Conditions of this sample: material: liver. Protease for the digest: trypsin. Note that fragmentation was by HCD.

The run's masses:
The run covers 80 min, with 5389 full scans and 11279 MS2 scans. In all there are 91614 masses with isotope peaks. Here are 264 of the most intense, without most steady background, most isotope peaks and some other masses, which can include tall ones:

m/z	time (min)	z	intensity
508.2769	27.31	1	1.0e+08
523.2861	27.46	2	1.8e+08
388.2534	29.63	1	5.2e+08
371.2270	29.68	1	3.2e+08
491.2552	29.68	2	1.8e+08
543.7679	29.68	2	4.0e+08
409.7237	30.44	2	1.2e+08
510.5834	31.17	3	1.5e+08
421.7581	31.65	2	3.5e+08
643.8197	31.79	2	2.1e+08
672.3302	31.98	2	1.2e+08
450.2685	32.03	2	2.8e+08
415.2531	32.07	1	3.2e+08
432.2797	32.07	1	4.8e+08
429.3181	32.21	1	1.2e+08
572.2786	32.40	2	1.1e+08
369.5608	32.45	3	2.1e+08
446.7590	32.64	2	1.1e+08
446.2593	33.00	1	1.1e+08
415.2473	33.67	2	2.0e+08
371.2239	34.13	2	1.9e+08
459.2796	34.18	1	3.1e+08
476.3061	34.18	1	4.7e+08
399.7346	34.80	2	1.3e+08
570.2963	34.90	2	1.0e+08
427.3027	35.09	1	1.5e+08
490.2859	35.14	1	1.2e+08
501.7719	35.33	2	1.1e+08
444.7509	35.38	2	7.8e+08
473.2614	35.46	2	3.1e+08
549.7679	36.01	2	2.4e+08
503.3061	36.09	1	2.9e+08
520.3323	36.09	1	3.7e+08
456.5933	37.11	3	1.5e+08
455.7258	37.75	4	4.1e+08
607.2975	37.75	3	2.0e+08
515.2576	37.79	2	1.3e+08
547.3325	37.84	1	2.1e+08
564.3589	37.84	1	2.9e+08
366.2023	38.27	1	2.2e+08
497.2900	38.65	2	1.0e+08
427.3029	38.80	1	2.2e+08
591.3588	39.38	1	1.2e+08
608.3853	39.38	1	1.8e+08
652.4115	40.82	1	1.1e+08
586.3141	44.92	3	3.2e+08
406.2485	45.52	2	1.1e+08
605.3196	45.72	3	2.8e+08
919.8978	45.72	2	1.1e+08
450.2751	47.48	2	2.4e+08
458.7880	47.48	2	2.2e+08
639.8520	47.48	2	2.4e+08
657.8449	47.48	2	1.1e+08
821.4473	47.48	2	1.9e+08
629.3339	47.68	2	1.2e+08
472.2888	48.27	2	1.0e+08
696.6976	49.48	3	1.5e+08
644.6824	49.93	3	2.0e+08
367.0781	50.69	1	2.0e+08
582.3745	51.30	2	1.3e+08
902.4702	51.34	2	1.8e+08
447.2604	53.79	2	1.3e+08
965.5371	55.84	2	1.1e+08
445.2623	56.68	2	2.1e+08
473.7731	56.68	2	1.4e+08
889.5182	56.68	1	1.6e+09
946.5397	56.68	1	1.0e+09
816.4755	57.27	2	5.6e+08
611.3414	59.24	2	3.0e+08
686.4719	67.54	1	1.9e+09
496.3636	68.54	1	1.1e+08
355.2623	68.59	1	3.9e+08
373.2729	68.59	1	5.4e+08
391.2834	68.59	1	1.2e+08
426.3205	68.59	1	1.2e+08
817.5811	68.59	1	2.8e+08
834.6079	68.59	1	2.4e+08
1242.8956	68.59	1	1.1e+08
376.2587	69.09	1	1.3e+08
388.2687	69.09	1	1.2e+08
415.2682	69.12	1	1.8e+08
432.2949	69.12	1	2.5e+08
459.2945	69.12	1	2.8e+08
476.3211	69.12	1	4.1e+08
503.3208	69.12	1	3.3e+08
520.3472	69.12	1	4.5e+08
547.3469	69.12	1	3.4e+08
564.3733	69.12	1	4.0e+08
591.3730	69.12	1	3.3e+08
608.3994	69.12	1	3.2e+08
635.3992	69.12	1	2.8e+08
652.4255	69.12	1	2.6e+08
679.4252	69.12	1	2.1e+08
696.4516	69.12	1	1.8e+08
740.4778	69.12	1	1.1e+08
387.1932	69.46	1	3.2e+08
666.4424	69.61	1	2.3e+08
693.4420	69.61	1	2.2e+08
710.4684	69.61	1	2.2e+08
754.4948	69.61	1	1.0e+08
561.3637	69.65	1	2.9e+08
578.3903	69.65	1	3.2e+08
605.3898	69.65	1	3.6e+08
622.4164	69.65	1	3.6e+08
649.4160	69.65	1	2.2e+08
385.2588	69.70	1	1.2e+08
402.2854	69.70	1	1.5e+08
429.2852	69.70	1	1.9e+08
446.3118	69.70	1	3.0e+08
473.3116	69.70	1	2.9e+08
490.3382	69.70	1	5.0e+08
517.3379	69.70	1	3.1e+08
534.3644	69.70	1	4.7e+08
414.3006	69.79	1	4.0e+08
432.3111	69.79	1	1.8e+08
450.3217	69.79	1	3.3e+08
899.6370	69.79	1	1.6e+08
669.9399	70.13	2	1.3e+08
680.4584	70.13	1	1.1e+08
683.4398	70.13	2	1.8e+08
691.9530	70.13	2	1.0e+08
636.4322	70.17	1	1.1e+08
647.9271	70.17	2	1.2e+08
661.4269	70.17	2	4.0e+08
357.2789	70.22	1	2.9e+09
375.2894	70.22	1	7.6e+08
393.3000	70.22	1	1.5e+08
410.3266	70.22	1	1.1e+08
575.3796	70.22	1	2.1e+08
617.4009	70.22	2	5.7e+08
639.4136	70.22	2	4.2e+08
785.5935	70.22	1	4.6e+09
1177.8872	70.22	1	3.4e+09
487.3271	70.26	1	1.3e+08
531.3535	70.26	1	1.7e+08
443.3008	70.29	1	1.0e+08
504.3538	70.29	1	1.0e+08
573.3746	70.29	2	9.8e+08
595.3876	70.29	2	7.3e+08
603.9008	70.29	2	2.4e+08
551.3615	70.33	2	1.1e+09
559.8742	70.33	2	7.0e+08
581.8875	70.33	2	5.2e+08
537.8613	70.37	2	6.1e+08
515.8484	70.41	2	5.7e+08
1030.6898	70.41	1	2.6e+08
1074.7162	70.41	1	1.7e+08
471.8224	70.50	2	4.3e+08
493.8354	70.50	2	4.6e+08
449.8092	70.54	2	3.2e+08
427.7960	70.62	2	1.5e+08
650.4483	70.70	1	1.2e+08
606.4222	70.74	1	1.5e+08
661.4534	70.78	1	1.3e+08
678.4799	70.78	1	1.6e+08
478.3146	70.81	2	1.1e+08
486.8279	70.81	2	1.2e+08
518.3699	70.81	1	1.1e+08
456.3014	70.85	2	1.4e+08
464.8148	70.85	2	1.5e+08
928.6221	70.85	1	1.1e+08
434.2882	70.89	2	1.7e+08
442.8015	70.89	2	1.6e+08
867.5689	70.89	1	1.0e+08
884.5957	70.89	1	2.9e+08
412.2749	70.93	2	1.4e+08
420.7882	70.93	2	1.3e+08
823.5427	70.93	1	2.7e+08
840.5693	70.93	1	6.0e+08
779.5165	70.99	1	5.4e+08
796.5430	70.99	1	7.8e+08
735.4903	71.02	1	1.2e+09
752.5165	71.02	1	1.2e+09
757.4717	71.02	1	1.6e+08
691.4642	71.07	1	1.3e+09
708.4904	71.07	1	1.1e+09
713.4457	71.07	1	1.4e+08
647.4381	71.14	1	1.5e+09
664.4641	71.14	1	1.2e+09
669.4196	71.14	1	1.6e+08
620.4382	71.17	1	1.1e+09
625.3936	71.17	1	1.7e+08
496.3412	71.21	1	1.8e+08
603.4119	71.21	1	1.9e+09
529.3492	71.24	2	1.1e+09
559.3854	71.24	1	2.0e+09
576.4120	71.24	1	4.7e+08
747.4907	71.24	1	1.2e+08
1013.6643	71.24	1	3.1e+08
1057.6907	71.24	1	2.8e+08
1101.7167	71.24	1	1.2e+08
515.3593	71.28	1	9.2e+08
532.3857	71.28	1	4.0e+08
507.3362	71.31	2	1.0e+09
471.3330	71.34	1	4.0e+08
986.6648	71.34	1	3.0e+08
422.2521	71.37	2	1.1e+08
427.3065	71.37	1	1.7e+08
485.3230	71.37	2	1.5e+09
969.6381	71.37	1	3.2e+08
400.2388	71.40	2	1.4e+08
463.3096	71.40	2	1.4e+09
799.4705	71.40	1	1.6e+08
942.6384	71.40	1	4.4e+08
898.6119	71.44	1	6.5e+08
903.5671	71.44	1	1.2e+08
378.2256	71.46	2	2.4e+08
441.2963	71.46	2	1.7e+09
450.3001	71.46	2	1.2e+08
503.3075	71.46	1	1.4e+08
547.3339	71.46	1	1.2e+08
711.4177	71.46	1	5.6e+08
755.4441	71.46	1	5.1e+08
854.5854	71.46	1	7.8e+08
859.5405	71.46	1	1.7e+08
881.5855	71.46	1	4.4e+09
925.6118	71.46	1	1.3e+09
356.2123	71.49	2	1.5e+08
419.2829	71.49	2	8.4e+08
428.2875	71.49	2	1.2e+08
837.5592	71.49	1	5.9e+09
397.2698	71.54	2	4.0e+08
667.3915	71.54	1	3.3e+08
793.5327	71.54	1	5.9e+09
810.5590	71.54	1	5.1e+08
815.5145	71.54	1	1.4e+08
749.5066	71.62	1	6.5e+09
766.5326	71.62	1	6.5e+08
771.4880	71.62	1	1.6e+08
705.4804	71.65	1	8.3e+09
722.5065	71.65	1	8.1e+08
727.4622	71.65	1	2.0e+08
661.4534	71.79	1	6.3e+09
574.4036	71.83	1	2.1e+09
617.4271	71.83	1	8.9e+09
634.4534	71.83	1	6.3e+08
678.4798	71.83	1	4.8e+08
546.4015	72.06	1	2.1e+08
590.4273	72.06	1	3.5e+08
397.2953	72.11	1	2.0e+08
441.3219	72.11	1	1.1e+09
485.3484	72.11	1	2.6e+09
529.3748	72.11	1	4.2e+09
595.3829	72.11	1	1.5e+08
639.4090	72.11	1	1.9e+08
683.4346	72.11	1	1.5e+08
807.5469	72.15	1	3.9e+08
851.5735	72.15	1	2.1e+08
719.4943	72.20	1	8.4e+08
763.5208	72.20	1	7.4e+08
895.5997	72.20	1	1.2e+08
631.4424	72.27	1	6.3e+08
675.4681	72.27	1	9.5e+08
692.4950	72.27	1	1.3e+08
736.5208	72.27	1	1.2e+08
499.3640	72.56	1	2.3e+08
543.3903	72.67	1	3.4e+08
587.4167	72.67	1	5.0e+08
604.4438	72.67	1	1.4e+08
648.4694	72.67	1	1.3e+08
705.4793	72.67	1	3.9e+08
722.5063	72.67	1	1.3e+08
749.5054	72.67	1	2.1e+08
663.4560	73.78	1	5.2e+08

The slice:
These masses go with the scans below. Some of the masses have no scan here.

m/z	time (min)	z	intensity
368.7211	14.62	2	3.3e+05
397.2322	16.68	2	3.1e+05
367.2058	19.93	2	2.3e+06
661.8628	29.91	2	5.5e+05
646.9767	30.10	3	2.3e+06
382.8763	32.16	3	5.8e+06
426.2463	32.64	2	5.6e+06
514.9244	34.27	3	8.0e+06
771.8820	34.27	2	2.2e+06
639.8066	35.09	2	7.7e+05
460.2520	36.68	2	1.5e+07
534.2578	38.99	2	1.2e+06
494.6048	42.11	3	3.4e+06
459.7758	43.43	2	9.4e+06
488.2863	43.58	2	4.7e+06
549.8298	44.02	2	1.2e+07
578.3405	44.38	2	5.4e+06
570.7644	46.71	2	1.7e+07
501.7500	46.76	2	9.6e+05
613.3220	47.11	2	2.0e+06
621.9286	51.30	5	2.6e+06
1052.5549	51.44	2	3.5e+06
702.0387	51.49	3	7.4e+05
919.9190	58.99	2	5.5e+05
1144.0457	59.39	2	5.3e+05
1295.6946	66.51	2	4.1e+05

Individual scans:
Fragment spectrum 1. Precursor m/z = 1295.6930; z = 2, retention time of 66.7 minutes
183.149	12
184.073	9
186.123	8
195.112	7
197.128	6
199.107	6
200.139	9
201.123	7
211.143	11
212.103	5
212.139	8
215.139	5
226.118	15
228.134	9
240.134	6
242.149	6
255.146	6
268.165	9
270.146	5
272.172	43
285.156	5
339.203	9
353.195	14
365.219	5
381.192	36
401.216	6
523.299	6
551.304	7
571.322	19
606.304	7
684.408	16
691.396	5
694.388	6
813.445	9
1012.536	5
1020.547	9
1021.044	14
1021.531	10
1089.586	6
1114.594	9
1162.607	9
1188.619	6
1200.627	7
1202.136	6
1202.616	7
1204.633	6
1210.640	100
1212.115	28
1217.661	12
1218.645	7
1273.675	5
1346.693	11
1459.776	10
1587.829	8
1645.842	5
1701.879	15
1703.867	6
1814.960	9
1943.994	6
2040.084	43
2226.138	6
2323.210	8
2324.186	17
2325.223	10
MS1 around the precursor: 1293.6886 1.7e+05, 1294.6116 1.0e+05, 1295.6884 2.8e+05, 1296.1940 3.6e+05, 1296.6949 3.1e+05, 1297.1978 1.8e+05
Possible sequences: {"GLPPWPQLNQLEQYLEIGLEPR": 0.99}
Assigned peaks:
272.172,y2 +PR
401.216,y3 +E
571.322,y5 +GL
684.408,y6 +I
813.445,y7 +E
1089.586,y9 +YL
1217.661,y10 +Q
1346.693,y11 +E
1459.776,y12 +L
1587.829,y13 +Q
1701.879,y14 +N
1814.960,y15 +L
2040.084,y17 +PQ
1020.547,y17++
2226.138,y18 +W
2323.210,y19 +P
1210.640,y20++ +P
268.165,b3 +GLP
365.219,b4 +P
551.304,b5 +W
255.146,y2-NH3
1200.627,y10-NH3
1202.136,y20-NH3++
523.299,a5
183.149,internal-LP-CO
195.112,internal-PP
200.139,internal-LN-CO
211.143,internal-LP
226.118,internal-PQ
228.134,internal-LN
242.149,internal-QL
339.203,internal-PQL
381.192,internal-PPW
606.304,internal-PPWPQ
694.388,internal-PQLNQL
1021.044,y17++ iso1

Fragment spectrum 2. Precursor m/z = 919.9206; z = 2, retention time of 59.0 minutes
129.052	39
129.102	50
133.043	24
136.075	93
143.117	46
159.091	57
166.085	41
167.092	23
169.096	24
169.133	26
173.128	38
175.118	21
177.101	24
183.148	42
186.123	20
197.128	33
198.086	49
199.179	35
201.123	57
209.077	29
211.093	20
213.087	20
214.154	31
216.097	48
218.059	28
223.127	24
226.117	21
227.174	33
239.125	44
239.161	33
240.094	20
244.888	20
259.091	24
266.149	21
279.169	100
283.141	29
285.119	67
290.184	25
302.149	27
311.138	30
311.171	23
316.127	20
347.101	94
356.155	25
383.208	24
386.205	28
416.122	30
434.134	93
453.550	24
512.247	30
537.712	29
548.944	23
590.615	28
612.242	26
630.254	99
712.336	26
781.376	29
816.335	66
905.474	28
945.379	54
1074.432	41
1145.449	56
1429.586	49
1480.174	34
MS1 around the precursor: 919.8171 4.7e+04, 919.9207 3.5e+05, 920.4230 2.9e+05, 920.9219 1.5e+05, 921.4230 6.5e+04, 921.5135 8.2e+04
Possible sequences: {"C[Carbamidomethyl]GESPVWEEASQSLLF": 0.99}
Assigned peaks:
166.085,y1 +F
279.169,y2 +L
218.059,b2 +C[Carbamidomethyl]G
347.101,b3 +E
434.134,b4 +S
630.254,b6 +PV
816.335,b7 +W
945.379,b8 +E
1074.432,b9 +E
1145.449,b10 +A
416.122,b4-H2O
612.242,b6-H2O
1429.586,b13-H2O
133.043,a1
383.208,internal-PVW
512.247,internal-PVWE
159.091,W immonium

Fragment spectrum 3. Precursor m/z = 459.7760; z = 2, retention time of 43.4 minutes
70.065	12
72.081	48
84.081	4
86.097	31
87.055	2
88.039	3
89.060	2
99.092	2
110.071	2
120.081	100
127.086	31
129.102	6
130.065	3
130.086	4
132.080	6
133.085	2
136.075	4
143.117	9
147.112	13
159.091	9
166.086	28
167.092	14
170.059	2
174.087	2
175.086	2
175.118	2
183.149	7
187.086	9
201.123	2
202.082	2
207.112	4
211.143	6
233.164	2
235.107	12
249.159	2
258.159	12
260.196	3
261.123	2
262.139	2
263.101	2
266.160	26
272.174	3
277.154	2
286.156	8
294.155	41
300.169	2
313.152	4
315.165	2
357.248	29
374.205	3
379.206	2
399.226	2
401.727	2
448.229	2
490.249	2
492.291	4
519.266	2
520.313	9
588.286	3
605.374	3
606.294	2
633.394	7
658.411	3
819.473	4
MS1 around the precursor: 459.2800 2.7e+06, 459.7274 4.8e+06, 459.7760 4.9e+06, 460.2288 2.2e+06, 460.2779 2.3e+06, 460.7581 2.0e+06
Possible sequences: {"VWIYPIK": 0.99}
Assigned peaks:
147.112,y1 +K
260.196,y2 +I
357.248,y3 +P
520.313,y4 +Y
633.394,y5 +I
819.473,y6 +W
286.156,b2 +VW
129.102,y1-H2O
130.086,y1-NH3
401.727,y6-NH3++
258.159,a2
374.205,internal-IYP
70.065,P immonium
72.081,V immonium
84.081,K-NH3 immonium
86.097,L/I immonium
136.075,Y immonium
159.091,W immonium

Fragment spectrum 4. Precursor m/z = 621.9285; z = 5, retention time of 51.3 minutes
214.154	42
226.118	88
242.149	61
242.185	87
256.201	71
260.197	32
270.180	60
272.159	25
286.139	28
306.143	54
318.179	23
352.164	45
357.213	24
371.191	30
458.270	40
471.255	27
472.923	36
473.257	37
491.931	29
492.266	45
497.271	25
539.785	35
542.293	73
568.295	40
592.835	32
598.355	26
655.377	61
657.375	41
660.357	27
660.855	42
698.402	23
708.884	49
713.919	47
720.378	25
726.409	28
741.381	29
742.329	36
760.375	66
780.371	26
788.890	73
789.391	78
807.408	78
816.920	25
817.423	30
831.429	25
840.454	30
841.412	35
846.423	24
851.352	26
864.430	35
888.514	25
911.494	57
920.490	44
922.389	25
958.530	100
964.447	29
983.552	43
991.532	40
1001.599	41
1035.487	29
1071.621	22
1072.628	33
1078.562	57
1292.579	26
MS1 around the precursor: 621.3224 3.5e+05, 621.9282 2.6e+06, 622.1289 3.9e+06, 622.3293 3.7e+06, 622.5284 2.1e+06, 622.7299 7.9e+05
Possible sequences: not identified

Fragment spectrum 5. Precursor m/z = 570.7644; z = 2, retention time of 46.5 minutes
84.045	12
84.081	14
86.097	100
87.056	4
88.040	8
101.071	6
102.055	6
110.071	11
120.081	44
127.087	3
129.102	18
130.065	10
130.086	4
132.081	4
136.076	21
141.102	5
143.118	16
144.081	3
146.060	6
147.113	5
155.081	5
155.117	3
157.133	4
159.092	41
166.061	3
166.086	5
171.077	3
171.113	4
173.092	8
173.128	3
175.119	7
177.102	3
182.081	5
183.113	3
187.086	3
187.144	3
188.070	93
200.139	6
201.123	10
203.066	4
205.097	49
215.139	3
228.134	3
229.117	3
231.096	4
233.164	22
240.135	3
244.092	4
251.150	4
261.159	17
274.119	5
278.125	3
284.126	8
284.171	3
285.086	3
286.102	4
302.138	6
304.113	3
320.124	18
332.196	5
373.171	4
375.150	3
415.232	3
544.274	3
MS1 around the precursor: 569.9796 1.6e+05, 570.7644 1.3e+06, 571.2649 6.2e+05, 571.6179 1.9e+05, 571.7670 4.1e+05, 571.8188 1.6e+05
Possible sequences: {"LFATEATSDW": 0.40}
Assigned peaks:
205.097,y1 +W
320.124,y2 +D
261.159,b2 +LF
332.196,b3 +A
187.086,y1-H2O
415.232,b4-H2O
544.274,b5-H2O
233.164,a2
155.081,internal-AT-H2O
173.092,internal-AT
203.066,internal-SD
231.096,internal-TE
286.102,internal-TSD-H2O
304.113,internal-TSD
373.171,internal-ATEA
375.150,internal-ATSD
84.045,E-H2O immonium
86.097,L/I immonium
88.040,D immonium
102.055,E immonium
120.081,F immonium
159.092,W immonium

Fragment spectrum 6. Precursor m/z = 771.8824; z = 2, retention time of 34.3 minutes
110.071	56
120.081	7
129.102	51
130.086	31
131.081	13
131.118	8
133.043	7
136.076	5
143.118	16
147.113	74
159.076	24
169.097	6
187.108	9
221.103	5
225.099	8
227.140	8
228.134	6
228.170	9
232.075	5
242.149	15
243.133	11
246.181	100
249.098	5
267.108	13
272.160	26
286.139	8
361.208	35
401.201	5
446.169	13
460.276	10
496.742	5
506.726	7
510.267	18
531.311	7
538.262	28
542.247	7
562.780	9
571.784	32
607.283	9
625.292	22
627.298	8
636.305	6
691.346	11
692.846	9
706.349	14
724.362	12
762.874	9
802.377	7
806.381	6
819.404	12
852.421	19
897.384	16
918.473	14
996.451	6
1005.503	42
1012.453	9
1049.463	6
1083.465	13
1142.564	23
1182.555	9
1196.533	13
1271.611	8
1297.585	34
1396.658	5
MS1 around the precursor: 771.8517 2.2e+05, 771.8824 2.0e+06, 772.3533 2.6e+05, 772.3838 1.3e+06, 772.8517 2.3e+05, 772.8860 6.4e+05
Possible sequences: {"SALEHSVQC[Carbamidomethyl]AVDVK": 0.99}
Assigned peaks:
147.113,y1 +K
246.181,y2 +V
361.208,y3 +D
460.276,y4 +V
531.311,y5 +A
691.346,y6 +C[Carbamidomethyl]
819.404,y7 +Q
918.473,y8 +V
1005.503,y9 +S
1142.564,y10 +H
571.784,y10++
1271.611,y11 +E
636.305,y11++
692.846,y12++ +L
159.076,b2 +SA
272.160,b3 +L
401.201,b4 +E
538.262,b5 +H
625.292,b6 +S
724.362,b7 +V
852.421,b8 +Q
1012.453,b9 +C[Carbamidomethyl]
506.726,b9++
542.247,b10++ +A
1182.555,b11 +V
1297.585,b12 +D
1396.658,b13 +V
129.102,y1-H2O
130.086,y1-NH3
228.170,y2-H2O
802.377,y7-NH3
562.780,y10-H2O++
627.298,y11-H2O++
607.283,b6-H2O
706.349,b7-H2O
131.081,a2
510.267,a5
762.874,parent-H2O++
169.097,internal-SV-H2O
187.108,internal-SV
225.099,internal-HS
228.134,internal-VQ
232.075,internal-C[Carbamidomethyl]A
243.133,internal-LE
249.098,internal-EH-H2O
267.108,internal-EH
286.139,internal-AVD
446.169,internal-C[Carbamidomethyl]AVD
110.071,H immonium
133.043,C(cam) immonium

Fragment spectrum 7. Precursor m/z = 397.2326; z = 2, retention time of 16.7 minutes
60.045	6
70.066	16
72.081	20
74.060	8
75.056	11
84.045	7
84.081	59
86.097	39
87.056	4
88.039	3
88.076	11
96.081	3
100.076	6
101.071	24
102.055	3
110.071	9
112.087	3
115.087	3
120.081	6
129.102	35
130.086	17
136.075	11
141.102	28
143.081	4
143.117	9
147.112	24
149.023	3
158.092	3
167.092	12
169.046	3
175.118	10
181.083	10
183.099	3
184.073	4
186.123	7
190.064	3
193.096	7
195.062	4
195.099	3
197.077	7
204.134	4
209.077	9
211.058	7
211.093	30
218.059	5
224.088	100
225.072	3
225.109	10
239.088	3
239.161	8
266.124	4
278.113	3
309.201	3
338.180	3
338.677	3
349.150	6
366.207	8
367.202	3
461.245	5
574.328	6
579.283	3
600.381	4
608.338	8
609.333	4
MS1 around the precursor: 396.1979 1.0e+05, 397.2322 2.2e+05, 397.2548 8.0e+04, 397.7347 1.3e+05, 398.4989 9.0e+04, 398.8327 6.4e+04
Possible sequences: unidentified

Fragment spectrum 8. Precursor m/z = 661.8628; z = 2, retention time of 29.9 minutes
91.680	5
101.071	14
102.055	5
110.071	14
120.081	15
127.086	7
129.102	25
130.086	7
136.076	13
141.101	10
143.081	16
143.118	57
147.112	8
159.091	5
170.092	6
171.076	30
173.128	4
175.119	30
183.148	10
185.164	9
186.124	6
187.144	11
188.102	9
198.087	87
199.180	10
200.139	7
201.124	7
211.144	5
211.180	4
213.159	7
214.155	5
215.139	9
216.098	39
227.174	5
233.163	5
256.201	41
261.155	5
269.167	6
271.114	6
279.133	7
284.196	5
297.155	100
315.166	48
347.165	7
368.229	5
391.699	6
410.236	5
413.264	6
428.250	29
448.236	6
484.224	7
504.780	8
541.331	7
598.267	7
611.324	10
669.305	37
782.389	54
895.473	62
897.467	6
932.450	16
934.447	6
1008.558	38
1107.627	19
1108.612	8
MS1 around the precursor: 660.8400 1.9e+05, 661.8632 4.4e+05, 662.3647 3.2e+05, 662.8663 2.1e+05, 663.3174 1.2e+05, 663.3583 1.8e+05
Possible sequences: {"[Carbamidomethyl]-GTVIIIANHGDR": 0.60}
Assigned peaks:
175.119,y1 +R
347.165,y3 +GD
484.224,y4 +H
598.267,y5 +N
669.305,y6 +A
782.389,y7 +I
391.699,y7++
895.473,y8 +I
448.236,y8++
1008.558,y9 +I
504.780,y9++
1107.627,y10 +V
216.098,b2 +[Carbamidomethyl]-GT
315.166,b3 +V
428.250,b4 +I
541.331,b5 +I
198.087,b2-H2O
297.155,b3-H2O
410.236,b4-H2O
188.102,a2
173.128,internal-TV-CO
185.164,internal-VI-CO
199.180,internal-II-CO
201.124,internal-TV
213.159,internal-VI
227.174,internal-II
110.071,H immonium

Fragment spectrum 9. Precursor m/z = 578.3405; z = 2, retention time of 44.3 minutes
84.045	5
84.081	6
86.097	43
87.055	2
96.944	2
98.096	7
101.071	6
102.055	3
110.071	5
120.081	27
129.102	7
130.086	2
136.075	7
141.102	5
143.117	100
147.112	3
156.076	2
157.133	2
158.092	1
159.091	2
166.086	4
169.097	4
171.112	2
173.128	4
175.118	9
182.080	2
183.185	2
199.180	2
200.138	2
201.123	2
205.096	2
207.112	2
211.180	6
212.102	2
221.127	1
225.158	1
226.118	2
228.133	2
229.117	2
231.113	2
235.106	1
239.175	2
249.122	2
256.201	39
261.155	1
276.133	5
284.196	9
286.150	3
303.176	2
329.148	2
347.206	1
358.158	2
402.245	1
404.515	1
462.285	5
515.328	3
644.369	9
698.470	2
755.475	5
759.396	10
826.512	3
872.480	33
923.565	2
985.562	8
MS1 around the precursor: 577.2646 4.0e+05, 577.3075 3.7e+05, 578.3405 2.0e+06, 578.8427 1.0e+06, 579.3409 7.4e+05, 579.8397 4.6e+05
Possible sequences: {"[Carbamidomethyl]-IILDELVQR": 0.90}
Assigned peaks:
175.118,y1 +R
303.176,y2 +Q
402.245,y3 +V
515.328,y4 +L
644.369,y5 +E
759.396,y6 +D
872.480,y7 +L
985.562,y8 +I
171.112,b1 +[Carbamidomethyl]-I
284.196,b2 +I
158.092,y1-NH3
286.150,y2-NH3
143.117,a1
256.201,a2
200.138,internal-VQ-CO
201.123,internal-LD-CO
228.133,internal-VQ
229.117,internal-LD
358.158,internal-LDE
84.045,E-H2O immonium
86.097,L/I immonium
101.071,Q immonium
102.055,E immonium

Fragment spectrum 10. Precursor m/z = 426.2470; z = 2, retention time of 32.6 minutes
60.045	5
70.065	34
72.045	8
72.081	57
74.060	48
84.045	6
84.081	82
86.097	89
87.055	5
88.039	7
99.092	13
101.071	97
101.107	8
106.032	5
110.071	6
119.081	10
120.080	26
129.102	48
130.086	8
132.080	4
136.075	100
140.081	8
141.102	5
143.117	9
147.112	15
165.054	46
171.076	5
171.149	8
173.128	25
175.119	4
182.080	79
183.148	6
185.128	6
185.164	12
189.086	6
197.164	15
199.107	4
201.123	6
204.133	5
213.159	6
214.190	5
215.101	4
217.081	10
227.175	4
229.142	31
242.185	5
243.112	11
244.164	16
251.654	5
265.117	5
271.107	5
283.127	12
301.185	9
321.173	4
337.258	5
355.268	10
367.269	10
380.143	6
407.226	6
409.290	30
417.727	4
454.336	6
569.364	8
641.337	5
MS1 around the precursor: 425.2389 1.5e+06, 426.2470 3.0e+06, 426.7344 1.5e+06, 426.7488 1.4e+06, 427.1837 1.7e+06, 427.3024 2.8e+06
Possible sequences: {"KIIVDTY": 0.75}
Assigned peaks:
182.080,y1 +Y
283.127,y2 +T
242.185,b2 +KI
355.268,b3 +I
454.336,b4 +V
569.364,b5 +D
265.117,y2-H2O
380.143,y3-H2O
337.258,b3-H2O
101.107,a1
214.190,a2
72.081,V immonium
74.060,T immonium
84.081,K-NH3 immonium
86.097,L/I immonium
88.039,D immonium
136.075,Y immonium

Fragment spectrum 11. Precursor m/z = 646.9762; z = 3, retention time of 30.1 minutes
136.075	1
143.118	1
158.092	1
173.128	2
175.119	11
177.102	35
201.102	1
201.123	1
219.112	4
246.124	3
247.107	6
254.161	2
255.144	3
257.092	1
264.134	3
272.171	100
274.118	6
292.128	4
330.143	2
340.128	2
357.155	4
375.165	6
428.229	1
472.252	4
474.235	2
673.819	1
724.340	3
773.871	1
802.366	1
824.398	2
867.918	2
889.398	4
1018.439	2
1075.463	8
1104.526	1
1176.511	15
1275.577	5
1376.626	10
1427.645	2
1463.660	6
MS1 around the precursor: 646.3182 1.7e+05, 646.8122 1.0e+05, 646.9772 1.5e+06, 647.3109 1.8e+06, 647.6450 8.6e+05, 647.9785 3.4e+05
Possible sequences: {"[Carbamidomethyl]-FSTVTGESGSADTVRDPR": 0.40}
Assigned peaks:
175.119,y1 +R
272.171,y2 +P
673.819,y13++
724.340,y14++ +T
773.871,y15++ +V
824.398,y16++ +T
867.918,y17++ +S
292.128,b2 +[Carbamidomethyl]-FS
158.092,y1-NH3
254.161,y2-H2O
255.144,y2-NH3
274.118,b2-H2O
375.165,b3-H2O
474.235,b4-H2O
177.102,a1
264.134,a2
173.128,internal-TV-CO
201.123,internal-TV
472.252,internal-DTVR

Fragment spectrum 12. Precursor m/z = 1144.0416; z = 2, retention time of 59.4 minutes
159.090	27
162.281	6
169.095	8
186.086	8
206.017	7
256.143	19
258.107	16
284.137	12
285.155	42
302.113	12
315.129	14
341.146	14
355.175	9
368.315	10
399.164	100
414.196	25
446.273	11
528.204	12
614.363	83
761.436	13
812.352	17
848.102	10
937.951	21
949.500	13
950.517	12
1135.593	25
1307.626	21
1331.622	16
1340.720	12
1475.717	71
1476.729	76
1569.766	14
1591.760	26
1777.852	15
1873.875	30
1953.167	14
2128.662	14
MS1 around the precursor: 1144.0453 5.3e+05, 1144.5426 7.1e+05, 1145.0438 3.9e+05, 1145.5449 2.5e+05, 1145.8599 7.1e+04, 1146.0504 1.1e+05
Possible sequences: {"VGQEPWDPAGDWSTFPAWLK": 0.90}
Assigned peaks:
446.273,y3 +WLK
614.363,y5 +PA
761.436,y6 +F
949.500,y8 +ST
1135.593,y9 +W
1307.626,y11 +GD
1475.717,y13 +PA
1873.875,y16 +PWD
285.155,b3 +VGQ
414.196,b4 +E
812.352,b7 +PWD
169.095,internal-PA
186.086,internal-GQ
256.143,internal-PW-CO
258.107,internal-QE
284.137,internal-PW
302.113,internal-WD
315.129,internal-GQE
341.146,internal-DPAG
355.175,internal-PAW
399.164,internal-PWD
528.204,internal-EPWD
159.090,W immonium
1476.729,y13 iso1

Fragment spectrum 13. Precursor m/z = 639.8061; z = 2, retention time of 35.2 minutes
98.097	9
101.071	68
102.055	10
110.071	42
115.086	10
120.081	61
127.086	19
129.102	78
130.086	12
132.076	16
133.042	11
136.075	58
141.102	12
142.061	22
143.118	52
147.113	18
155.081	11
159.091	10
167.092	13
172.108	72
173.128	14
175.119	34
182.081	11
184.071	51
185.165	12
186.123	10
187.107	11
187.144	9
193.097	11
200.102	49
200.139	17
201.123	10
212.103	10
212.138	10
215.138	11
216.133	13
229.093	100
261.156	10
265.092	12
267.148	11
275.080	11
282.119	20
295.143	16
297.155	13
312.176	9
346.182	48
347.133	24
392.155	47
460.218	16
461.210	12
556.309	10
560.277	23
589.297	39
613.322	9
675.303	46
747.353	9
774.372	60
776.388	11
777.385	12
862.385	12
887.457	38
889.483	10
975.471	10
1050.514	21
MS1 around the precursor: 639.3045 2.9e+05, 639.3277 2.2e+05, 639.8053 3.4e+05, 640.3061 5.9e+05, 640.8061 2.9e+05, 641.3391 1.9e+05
Possible sequences: {"[Carbamidomethyl]-GNYLVDVDGNR": 0.70}
Assigned peaks:
175.119,y1 +R
346.182,y3 +GN
461.210,y4 +D
560.277,y5 +V
675.303,y6 +D
774.372,y7 +V
887.457,y8 +L
1050.514,y9 +Y
229.093,b2 +[Carbamidomethyl]-GN
392.155,b3 +Y
136.075,Y immonium

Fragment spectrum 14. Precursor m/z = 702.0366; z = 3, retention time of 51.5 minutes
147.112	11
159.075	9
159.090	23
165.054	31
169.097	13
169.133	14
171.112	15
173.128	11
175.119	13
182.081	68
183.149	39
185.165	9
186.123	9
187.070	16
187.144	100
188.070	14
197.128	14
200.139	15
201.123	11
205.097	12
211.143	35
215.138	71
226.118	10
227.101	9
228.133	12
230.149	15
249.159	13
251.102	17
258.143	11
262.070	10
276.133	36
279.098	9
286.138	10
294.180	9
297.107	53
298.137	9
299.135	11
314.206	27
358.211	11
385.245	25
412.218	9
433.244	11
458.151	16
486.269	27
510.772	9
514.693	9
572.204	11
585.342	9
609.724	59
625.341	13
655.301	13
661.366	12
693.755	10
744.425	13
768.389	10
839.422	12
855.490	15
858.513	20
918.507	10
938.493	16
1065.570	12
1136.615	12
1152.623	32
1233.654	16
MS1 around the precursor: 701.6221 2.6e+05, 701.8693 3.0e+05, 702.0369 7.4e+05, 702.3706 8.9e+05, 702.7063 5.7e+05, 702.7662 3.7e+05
Possible sequences: {"TIVAINKDPEAPIFQVADY": 0.90}
Assigned peaks:
182.081,y1 +Y
297.107,y2 +D
215.138,b2 +TI
314.206,b3 +V
385.245,b4 +A
855.490,b8
1152.623,b11 +PEA
625.341,b12++ +P
279.098,y2-H2O
197.128,b2-H2O
187.144,a2
286.138,internal-VAD
298.137,internal-PEA
358.211,internal-PIF
486.269,internal-PIFQ

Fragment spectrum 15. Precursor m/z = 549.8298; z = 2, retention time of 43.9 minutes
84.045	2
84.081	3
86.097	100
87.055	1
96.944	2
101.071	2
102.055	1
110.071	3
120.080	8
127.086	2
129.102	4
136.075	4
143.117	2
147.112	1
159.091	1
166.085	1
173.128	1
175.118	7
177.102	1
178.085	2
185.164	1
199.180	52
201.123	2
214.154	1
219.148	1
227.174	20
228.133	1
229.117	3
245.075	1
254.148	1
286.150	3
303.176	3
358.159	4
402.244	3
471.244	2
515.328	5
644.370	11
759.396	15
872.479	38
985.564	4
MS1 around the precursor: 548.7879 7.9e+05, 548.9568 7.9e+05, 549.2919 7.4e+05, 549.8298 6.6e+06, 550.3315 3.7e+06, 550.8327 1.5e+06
Against scan 9, the neutral mass is about 57.02 Da lighter. Shared peaks include scan 9's y1, y2, y3, y4, y5, y6, y7 and y8. Shifted by that mass: scan 9's b2 to 227.174.
Possible sequences: {"IILDELVQR": 0.99}
Assigned peaks:
175.118,y1 +R
303.176,y2 +Q
402.244,y3 +V
515.328,y4 +L
644.370,y5 +E
759.396,y6 +D
872.479,y7 +L
985.564,y8 +I
227.174,b2 +II
286.150,y2-NH3
199.180,a2
201.123,internal-LD-CO
228.133,internal-VQ
229.117,internal-LD
245.075,internal-DE
358.159,internal-LDE
471.244,internal-ILDE
84.045,E-H2O immonium
86.097,L/I immonium
101.071,Q immonium
102.055,E immonium

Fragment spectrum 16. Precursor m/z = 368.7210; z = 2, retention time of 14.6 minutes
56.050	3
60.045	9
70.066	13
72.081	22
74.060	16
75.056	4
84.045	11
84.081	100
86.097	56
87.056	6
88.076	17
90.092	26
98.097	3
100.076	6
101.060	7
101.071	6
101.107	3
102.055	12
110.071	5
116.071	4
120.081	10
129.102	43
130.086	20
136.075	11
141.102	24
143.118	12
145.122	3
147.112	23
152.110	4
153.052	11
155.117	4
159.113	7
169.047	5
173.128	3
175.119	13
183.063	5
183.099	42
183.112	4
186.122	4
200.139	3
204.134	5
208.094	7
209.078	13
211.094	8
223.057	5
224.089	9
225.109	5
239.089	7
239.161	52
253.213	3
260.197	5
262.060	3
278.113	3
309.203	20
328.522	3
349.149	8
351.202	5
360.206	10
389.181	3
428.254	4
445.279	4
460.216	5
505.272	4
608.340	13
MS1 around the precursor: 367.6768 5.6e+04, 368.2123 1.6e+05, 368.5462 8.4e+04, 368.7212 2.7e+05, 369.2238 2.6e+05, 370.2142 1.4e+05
Possible sequences: {"KGGYAIK": 0.90}
Assigned peaks:
147.112,y1 +K
260.197,y2 +I
608.340,y6
186.122,b2 +KG
129.102,y1-H2O
130.086,y1-NH3
389.181,b4-NH3
460.216,b5-NH3
101.107,a1
360.206,parent-NH3++
84.081,K-NH3 immonium
86.097,L/I immonium
136.075,Y immonium

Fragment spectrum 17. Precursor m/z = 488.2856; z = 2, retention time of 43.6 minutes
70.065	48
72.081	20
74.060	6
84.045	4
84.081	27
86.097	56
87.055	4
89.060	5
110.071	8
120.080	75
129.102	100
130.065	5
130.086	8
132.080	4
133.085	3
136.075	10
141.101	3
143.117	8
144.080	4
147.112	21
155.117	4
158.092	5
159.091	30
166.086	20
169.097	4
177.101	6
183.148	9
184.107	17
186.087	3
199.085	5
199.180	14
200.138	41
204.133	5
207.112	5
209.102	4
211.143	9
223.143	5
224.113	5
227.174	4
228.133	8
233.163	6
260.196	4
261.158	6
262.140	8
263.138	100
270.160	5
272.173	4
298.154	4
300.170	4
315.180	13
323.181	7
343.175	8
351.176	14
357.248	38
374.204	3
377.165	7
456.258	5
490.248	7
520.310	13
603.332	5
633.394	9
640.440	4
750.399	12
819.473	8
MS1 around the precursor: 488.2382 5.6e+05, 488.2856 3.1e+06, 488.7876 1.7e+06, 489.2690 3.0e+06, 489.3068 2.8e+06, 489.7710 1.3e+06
Compared with scan 3, this peptide measures about 57.02 Da heavier. Shared peaks include that scan's y1, y2, y3, y4, y5 and y6. Shifted by that mass: that scan's b2 to 343.175.
Possible sequences: {"[Carbamidomethyl]-VWIYPIK": 0.90}
Assigned peaks:
147.112,y1 +K
260.196,y2 +I
357.248,y3 +P
520.310,y4 +Y
633.394,y5 +I
819.473,y6 +W
343.175,b2 +[Carbamidomethyl]-VW
456.258,b3 +I
130.086,y1-NH3
129.102,a1
315.180,a2
183.148,internal-PI-CO
211.143,internal-PI
272.173,internal-WI-CO
300.170,internal-WI
374.204,internal-IYP
70.065,P immonium
72.081,V immonium
84.081,K-NH3 immonium
86.097,L/I immonium
136.075,Y immonium
159.091,W immonium

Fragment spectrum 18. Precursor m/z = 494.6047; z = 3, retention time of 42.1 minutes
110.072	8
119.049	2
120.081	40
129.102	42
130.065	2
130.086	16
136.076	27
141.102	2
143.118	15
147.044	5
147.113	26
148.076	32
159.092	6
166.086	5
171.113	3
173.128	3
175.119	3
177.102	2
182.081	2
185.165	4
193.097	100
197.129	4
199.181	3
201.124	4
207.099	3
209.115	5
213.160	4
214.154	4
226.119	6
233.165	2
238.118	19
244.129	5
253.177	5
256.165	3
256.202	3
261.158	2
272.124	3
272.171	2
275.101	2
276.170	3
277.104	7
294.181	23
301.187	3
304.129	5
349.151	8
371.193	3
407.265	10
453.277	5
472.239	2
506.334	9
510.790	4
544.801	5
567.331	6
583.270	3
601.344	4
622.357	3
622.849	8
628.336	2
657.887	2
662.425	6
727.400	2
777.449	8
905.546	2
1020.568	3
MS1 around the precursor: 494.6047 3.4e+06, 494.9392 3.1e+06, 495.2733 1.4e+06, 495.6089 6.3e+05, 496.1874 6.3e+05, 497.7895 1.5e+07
Possible sequences: {"[Carbamidomethyl]-YQLDKDGVVLFK": 0.70}
Assigned peaks:
147.113,y1 +K
294.181,y2 +F
407.265,y3 +L
506.334,y4 +V
662.425,y6 +GV
777.449,y7 +D
905.546,y8 +K
453.277,y8++
1020.568,y9 +D
510.790,y9++
567.331,y10++ +L
349.151,b2 +[Carbamidomethyl]-YQ
129.102,y1-H2O
130.086,y1-NH3
276.170,y2-H2O
622.357,y11-H2O++
622.849,y11-NH3++
193.097,a1
185.165,internal-VL-CO
213.160,internal-VL
233.165,internal-LF-CO
244.129,internal-DK
256.165,internal-GVV
261.158,internal-LF
272.124,internal-DGV
371.193,internal-DGVV
472.239,internal-LDKD
120.081,F immonium
136.076,Y immonium

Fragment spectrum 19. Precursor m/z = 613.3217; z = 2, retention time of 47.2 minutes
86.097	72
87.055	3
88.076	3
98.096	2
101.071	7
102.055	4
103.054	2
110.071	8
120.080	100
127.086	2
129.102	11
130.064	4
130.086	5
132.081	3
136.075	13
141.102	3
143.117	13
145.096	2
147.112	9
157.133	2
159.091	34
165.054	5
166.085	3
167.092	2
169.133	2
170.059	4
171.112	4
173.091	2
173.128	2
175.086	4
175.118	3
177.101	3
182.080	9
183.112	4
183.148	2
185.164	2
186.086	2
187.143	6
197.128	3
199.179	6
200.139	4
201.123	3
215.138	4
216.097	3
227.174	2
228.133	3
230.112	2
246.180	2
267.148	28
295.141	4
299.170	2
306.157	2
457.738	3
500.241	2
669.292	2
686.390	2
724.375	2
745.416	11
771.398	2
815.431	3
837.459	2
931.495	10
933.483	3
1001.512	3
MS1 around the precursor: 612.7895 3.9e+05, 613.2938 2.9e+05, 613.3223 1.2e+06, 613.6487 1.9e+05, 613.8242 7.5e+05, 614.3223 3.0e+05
Possible sequences: {"FFWGNTNLVK": 0.45}
Assigned peaks:
147.112,y1 +K
246.180,y2 +V
745.416,y7
931.495,y8 +W
295.141,b2 +FF
129.102,y1-H2O
130.086,y1-NH3
457.738,y8-NH3++
267.148,a2
200.139,internal-NL-CO
216.097,internal-NT
228.133,internal-NL
86.097,L/I immonium
87.055,N immonium
120.080,F immonium
159.091,W immonium

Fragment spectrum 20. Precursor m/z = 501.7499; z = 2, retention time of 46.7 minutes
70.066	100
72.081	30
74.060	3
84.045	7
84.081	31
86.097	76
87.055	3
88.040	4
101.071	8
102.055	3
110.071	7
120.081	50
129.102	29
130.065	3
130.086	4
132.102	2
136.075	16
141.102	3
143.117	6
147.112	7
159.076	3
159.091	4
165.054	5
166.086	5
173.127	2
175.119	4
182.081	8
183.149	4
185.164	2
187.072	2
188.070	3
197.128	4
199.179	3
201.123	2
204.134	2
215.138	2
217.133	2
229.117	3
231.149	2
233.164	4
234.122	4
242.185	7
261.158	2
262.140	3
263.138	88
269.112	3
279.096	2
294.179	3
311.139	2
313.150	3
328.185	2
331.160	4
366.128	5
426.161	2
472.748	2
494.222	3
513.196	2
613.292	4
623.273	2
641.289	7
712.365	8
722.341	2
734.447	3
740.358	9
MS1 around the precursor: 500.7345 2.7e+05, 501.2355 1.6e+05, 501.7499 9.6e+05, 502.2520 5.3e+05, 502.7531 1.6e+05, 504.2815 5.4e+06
Possible sequences: {"KSDYFVPF": 0.98}
Assigned peaks:
166.086,y1 +F
263.138,y2 +P
331.160,b3 +KSD
494.222,b4 +Y
641.289,b5 +F
740.358,b6 +V
313.150,b3-H2O
623.273,b5-H2O
722.341,b6-H2O
613.292,a5
712.365,a6
197.128,internal-VP
279.096,internal-DY
311.139,internal-YF
366.128,internal-SDY
426.161,internal-DYF
513.196,internal-SDYF
70.066,P immonium
72.081,V immonium
84.081,K-NH3 immonium
88.040,D immonium
120.081,F immonium
136.075,Y immonium

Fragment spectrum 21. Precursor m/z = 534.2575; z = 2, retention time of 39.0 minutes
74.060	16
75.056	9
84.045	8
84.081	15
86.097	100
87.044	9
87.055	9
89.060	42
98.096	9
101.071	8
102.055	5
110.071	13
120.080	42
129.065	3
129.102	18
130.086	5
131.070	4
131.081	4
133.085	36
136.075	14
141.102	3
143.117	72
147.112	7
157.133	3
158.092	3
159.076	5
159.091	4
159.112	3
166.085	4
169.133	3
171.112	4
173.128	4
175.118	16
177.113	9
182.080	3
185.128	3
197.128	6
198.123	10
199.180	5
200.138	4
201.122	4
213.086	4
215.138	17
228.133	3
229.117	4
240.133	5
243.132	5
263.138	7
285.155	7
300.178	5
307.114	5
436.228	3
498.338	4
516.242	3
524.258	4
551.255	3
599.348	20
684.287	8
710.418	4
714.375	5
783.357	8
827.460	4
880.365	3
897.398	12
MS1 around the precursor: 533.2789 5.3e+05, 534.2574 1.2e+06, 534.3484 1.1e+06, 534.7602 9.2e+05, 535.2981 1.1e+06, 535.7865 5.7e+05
Possible sequences: {"[Carbamidomethyl]-INVC[Carbamidomethyl]YWR": 0.75}
Assigned peaks:
175.118,y1 +R
524.258,y3 +YW
684.287,y4 +C[Carbamidomethyl]
783.357,y5 +V
897.398,y6 +N
171.112,b1 +[Carbamidomethyl]-I
285.155,b2 +N
158.092,y1-NH3
880.365,y6-NH3
143.117,a1
86.097,L/I immonium
87.055,N immonium
136.075,Y immonium
159.091,W immonium

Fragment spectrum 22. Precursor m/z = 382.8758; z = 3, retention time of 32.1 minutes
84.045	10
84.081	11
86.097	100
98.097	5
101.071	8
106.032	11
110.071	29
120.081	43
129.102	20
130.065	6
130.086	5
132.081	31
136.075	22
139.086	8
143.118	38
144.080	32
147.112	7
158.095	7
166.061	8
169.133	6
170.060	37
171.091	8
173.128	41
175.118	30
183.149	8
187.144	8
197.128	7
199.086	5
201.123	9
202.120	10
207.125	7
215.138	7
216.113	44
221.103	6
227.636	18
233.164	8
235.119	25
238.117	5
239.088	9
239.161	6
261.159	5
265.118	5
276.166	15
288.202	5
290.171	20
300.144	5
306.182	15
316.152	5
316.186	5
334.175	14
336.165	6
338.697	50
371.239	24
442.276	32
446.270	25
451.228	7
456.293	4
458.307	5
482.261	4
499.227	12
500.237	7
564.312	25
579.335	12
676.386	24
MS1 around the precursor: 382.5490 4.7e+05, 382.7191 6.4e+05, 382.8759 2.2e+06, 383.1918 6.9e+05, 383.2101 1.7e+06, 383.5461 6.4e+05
Possible sequences: {"[Carbamidomethyl]-WAGVPHAPVR": 0.60}
Assigned peaks:
175.118,y1 +R
371.239,y3 +PV
442.276,y4 +A
579.335,y5 +H
290.171,y5++
676.386,y6 +P
338.697,y6++
216.113,a1
110.071,H immonium

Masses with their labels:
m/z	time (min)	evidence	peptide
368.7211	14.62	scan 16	KGGYAIK
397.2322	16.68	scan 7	unlabelled
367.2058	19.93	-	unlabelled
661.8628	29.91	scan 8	[Carbamidomethyl]-GTVIIIANHGDR (uncertain)
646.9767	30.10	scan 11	[Carbamidomethyl]-FSTVTGESGSADTVRDPR (only a guess)
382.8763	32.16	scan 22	[Carbamidomethyl]-WAGVPHAPVR (uncertain)
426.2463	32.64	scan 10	KIIVDTY (uncertain)
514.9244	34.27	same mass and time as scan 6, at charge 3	SALEHSVQC[Carbamidomethyl]AVDVK
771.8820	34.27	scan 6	SALEHSVQC[Carbamidomethyl]AVDVK
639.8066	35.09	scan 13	[Carbamidomethyl]-GNYLVDVDGNR (uncertain)
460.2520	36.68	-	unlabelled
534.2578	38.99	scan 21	[Carbamidomethyl]-INVC[Carbamidomethyl]YWR (uncertain)
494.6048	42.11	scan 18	[Carbamidomethyl]-YQLDKDGVVLFK (uncertain)
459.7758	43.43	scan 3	VWIYPIK
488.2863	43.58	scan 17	[Carbamidomethyl]-VWIYPIK
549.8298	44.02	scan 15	IILDELVQR
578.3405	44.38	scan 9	[Carbamidomethyl]-IILDELVQR
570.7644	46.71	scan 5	LFATEATSDW (only a guess)
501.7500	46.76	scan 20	KSDYFVPF
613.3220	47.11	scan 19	FFWGNTNLVK (only a guess)
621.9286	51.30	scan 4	unlabelled
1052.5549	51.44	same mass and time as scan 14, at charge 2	TIVAINKDPEAPIFQVADY
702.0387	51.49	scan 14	TIVAINKDPEAPIFQVADY
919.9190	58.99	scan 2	C[Carbamidomethyl]GESPVWEEASQSLLF
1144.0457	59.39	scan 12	VGQEPWDPAGDWSTFPAWLK
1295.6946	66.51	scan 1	GLPPWPQLNQLEQYLEIGLEPR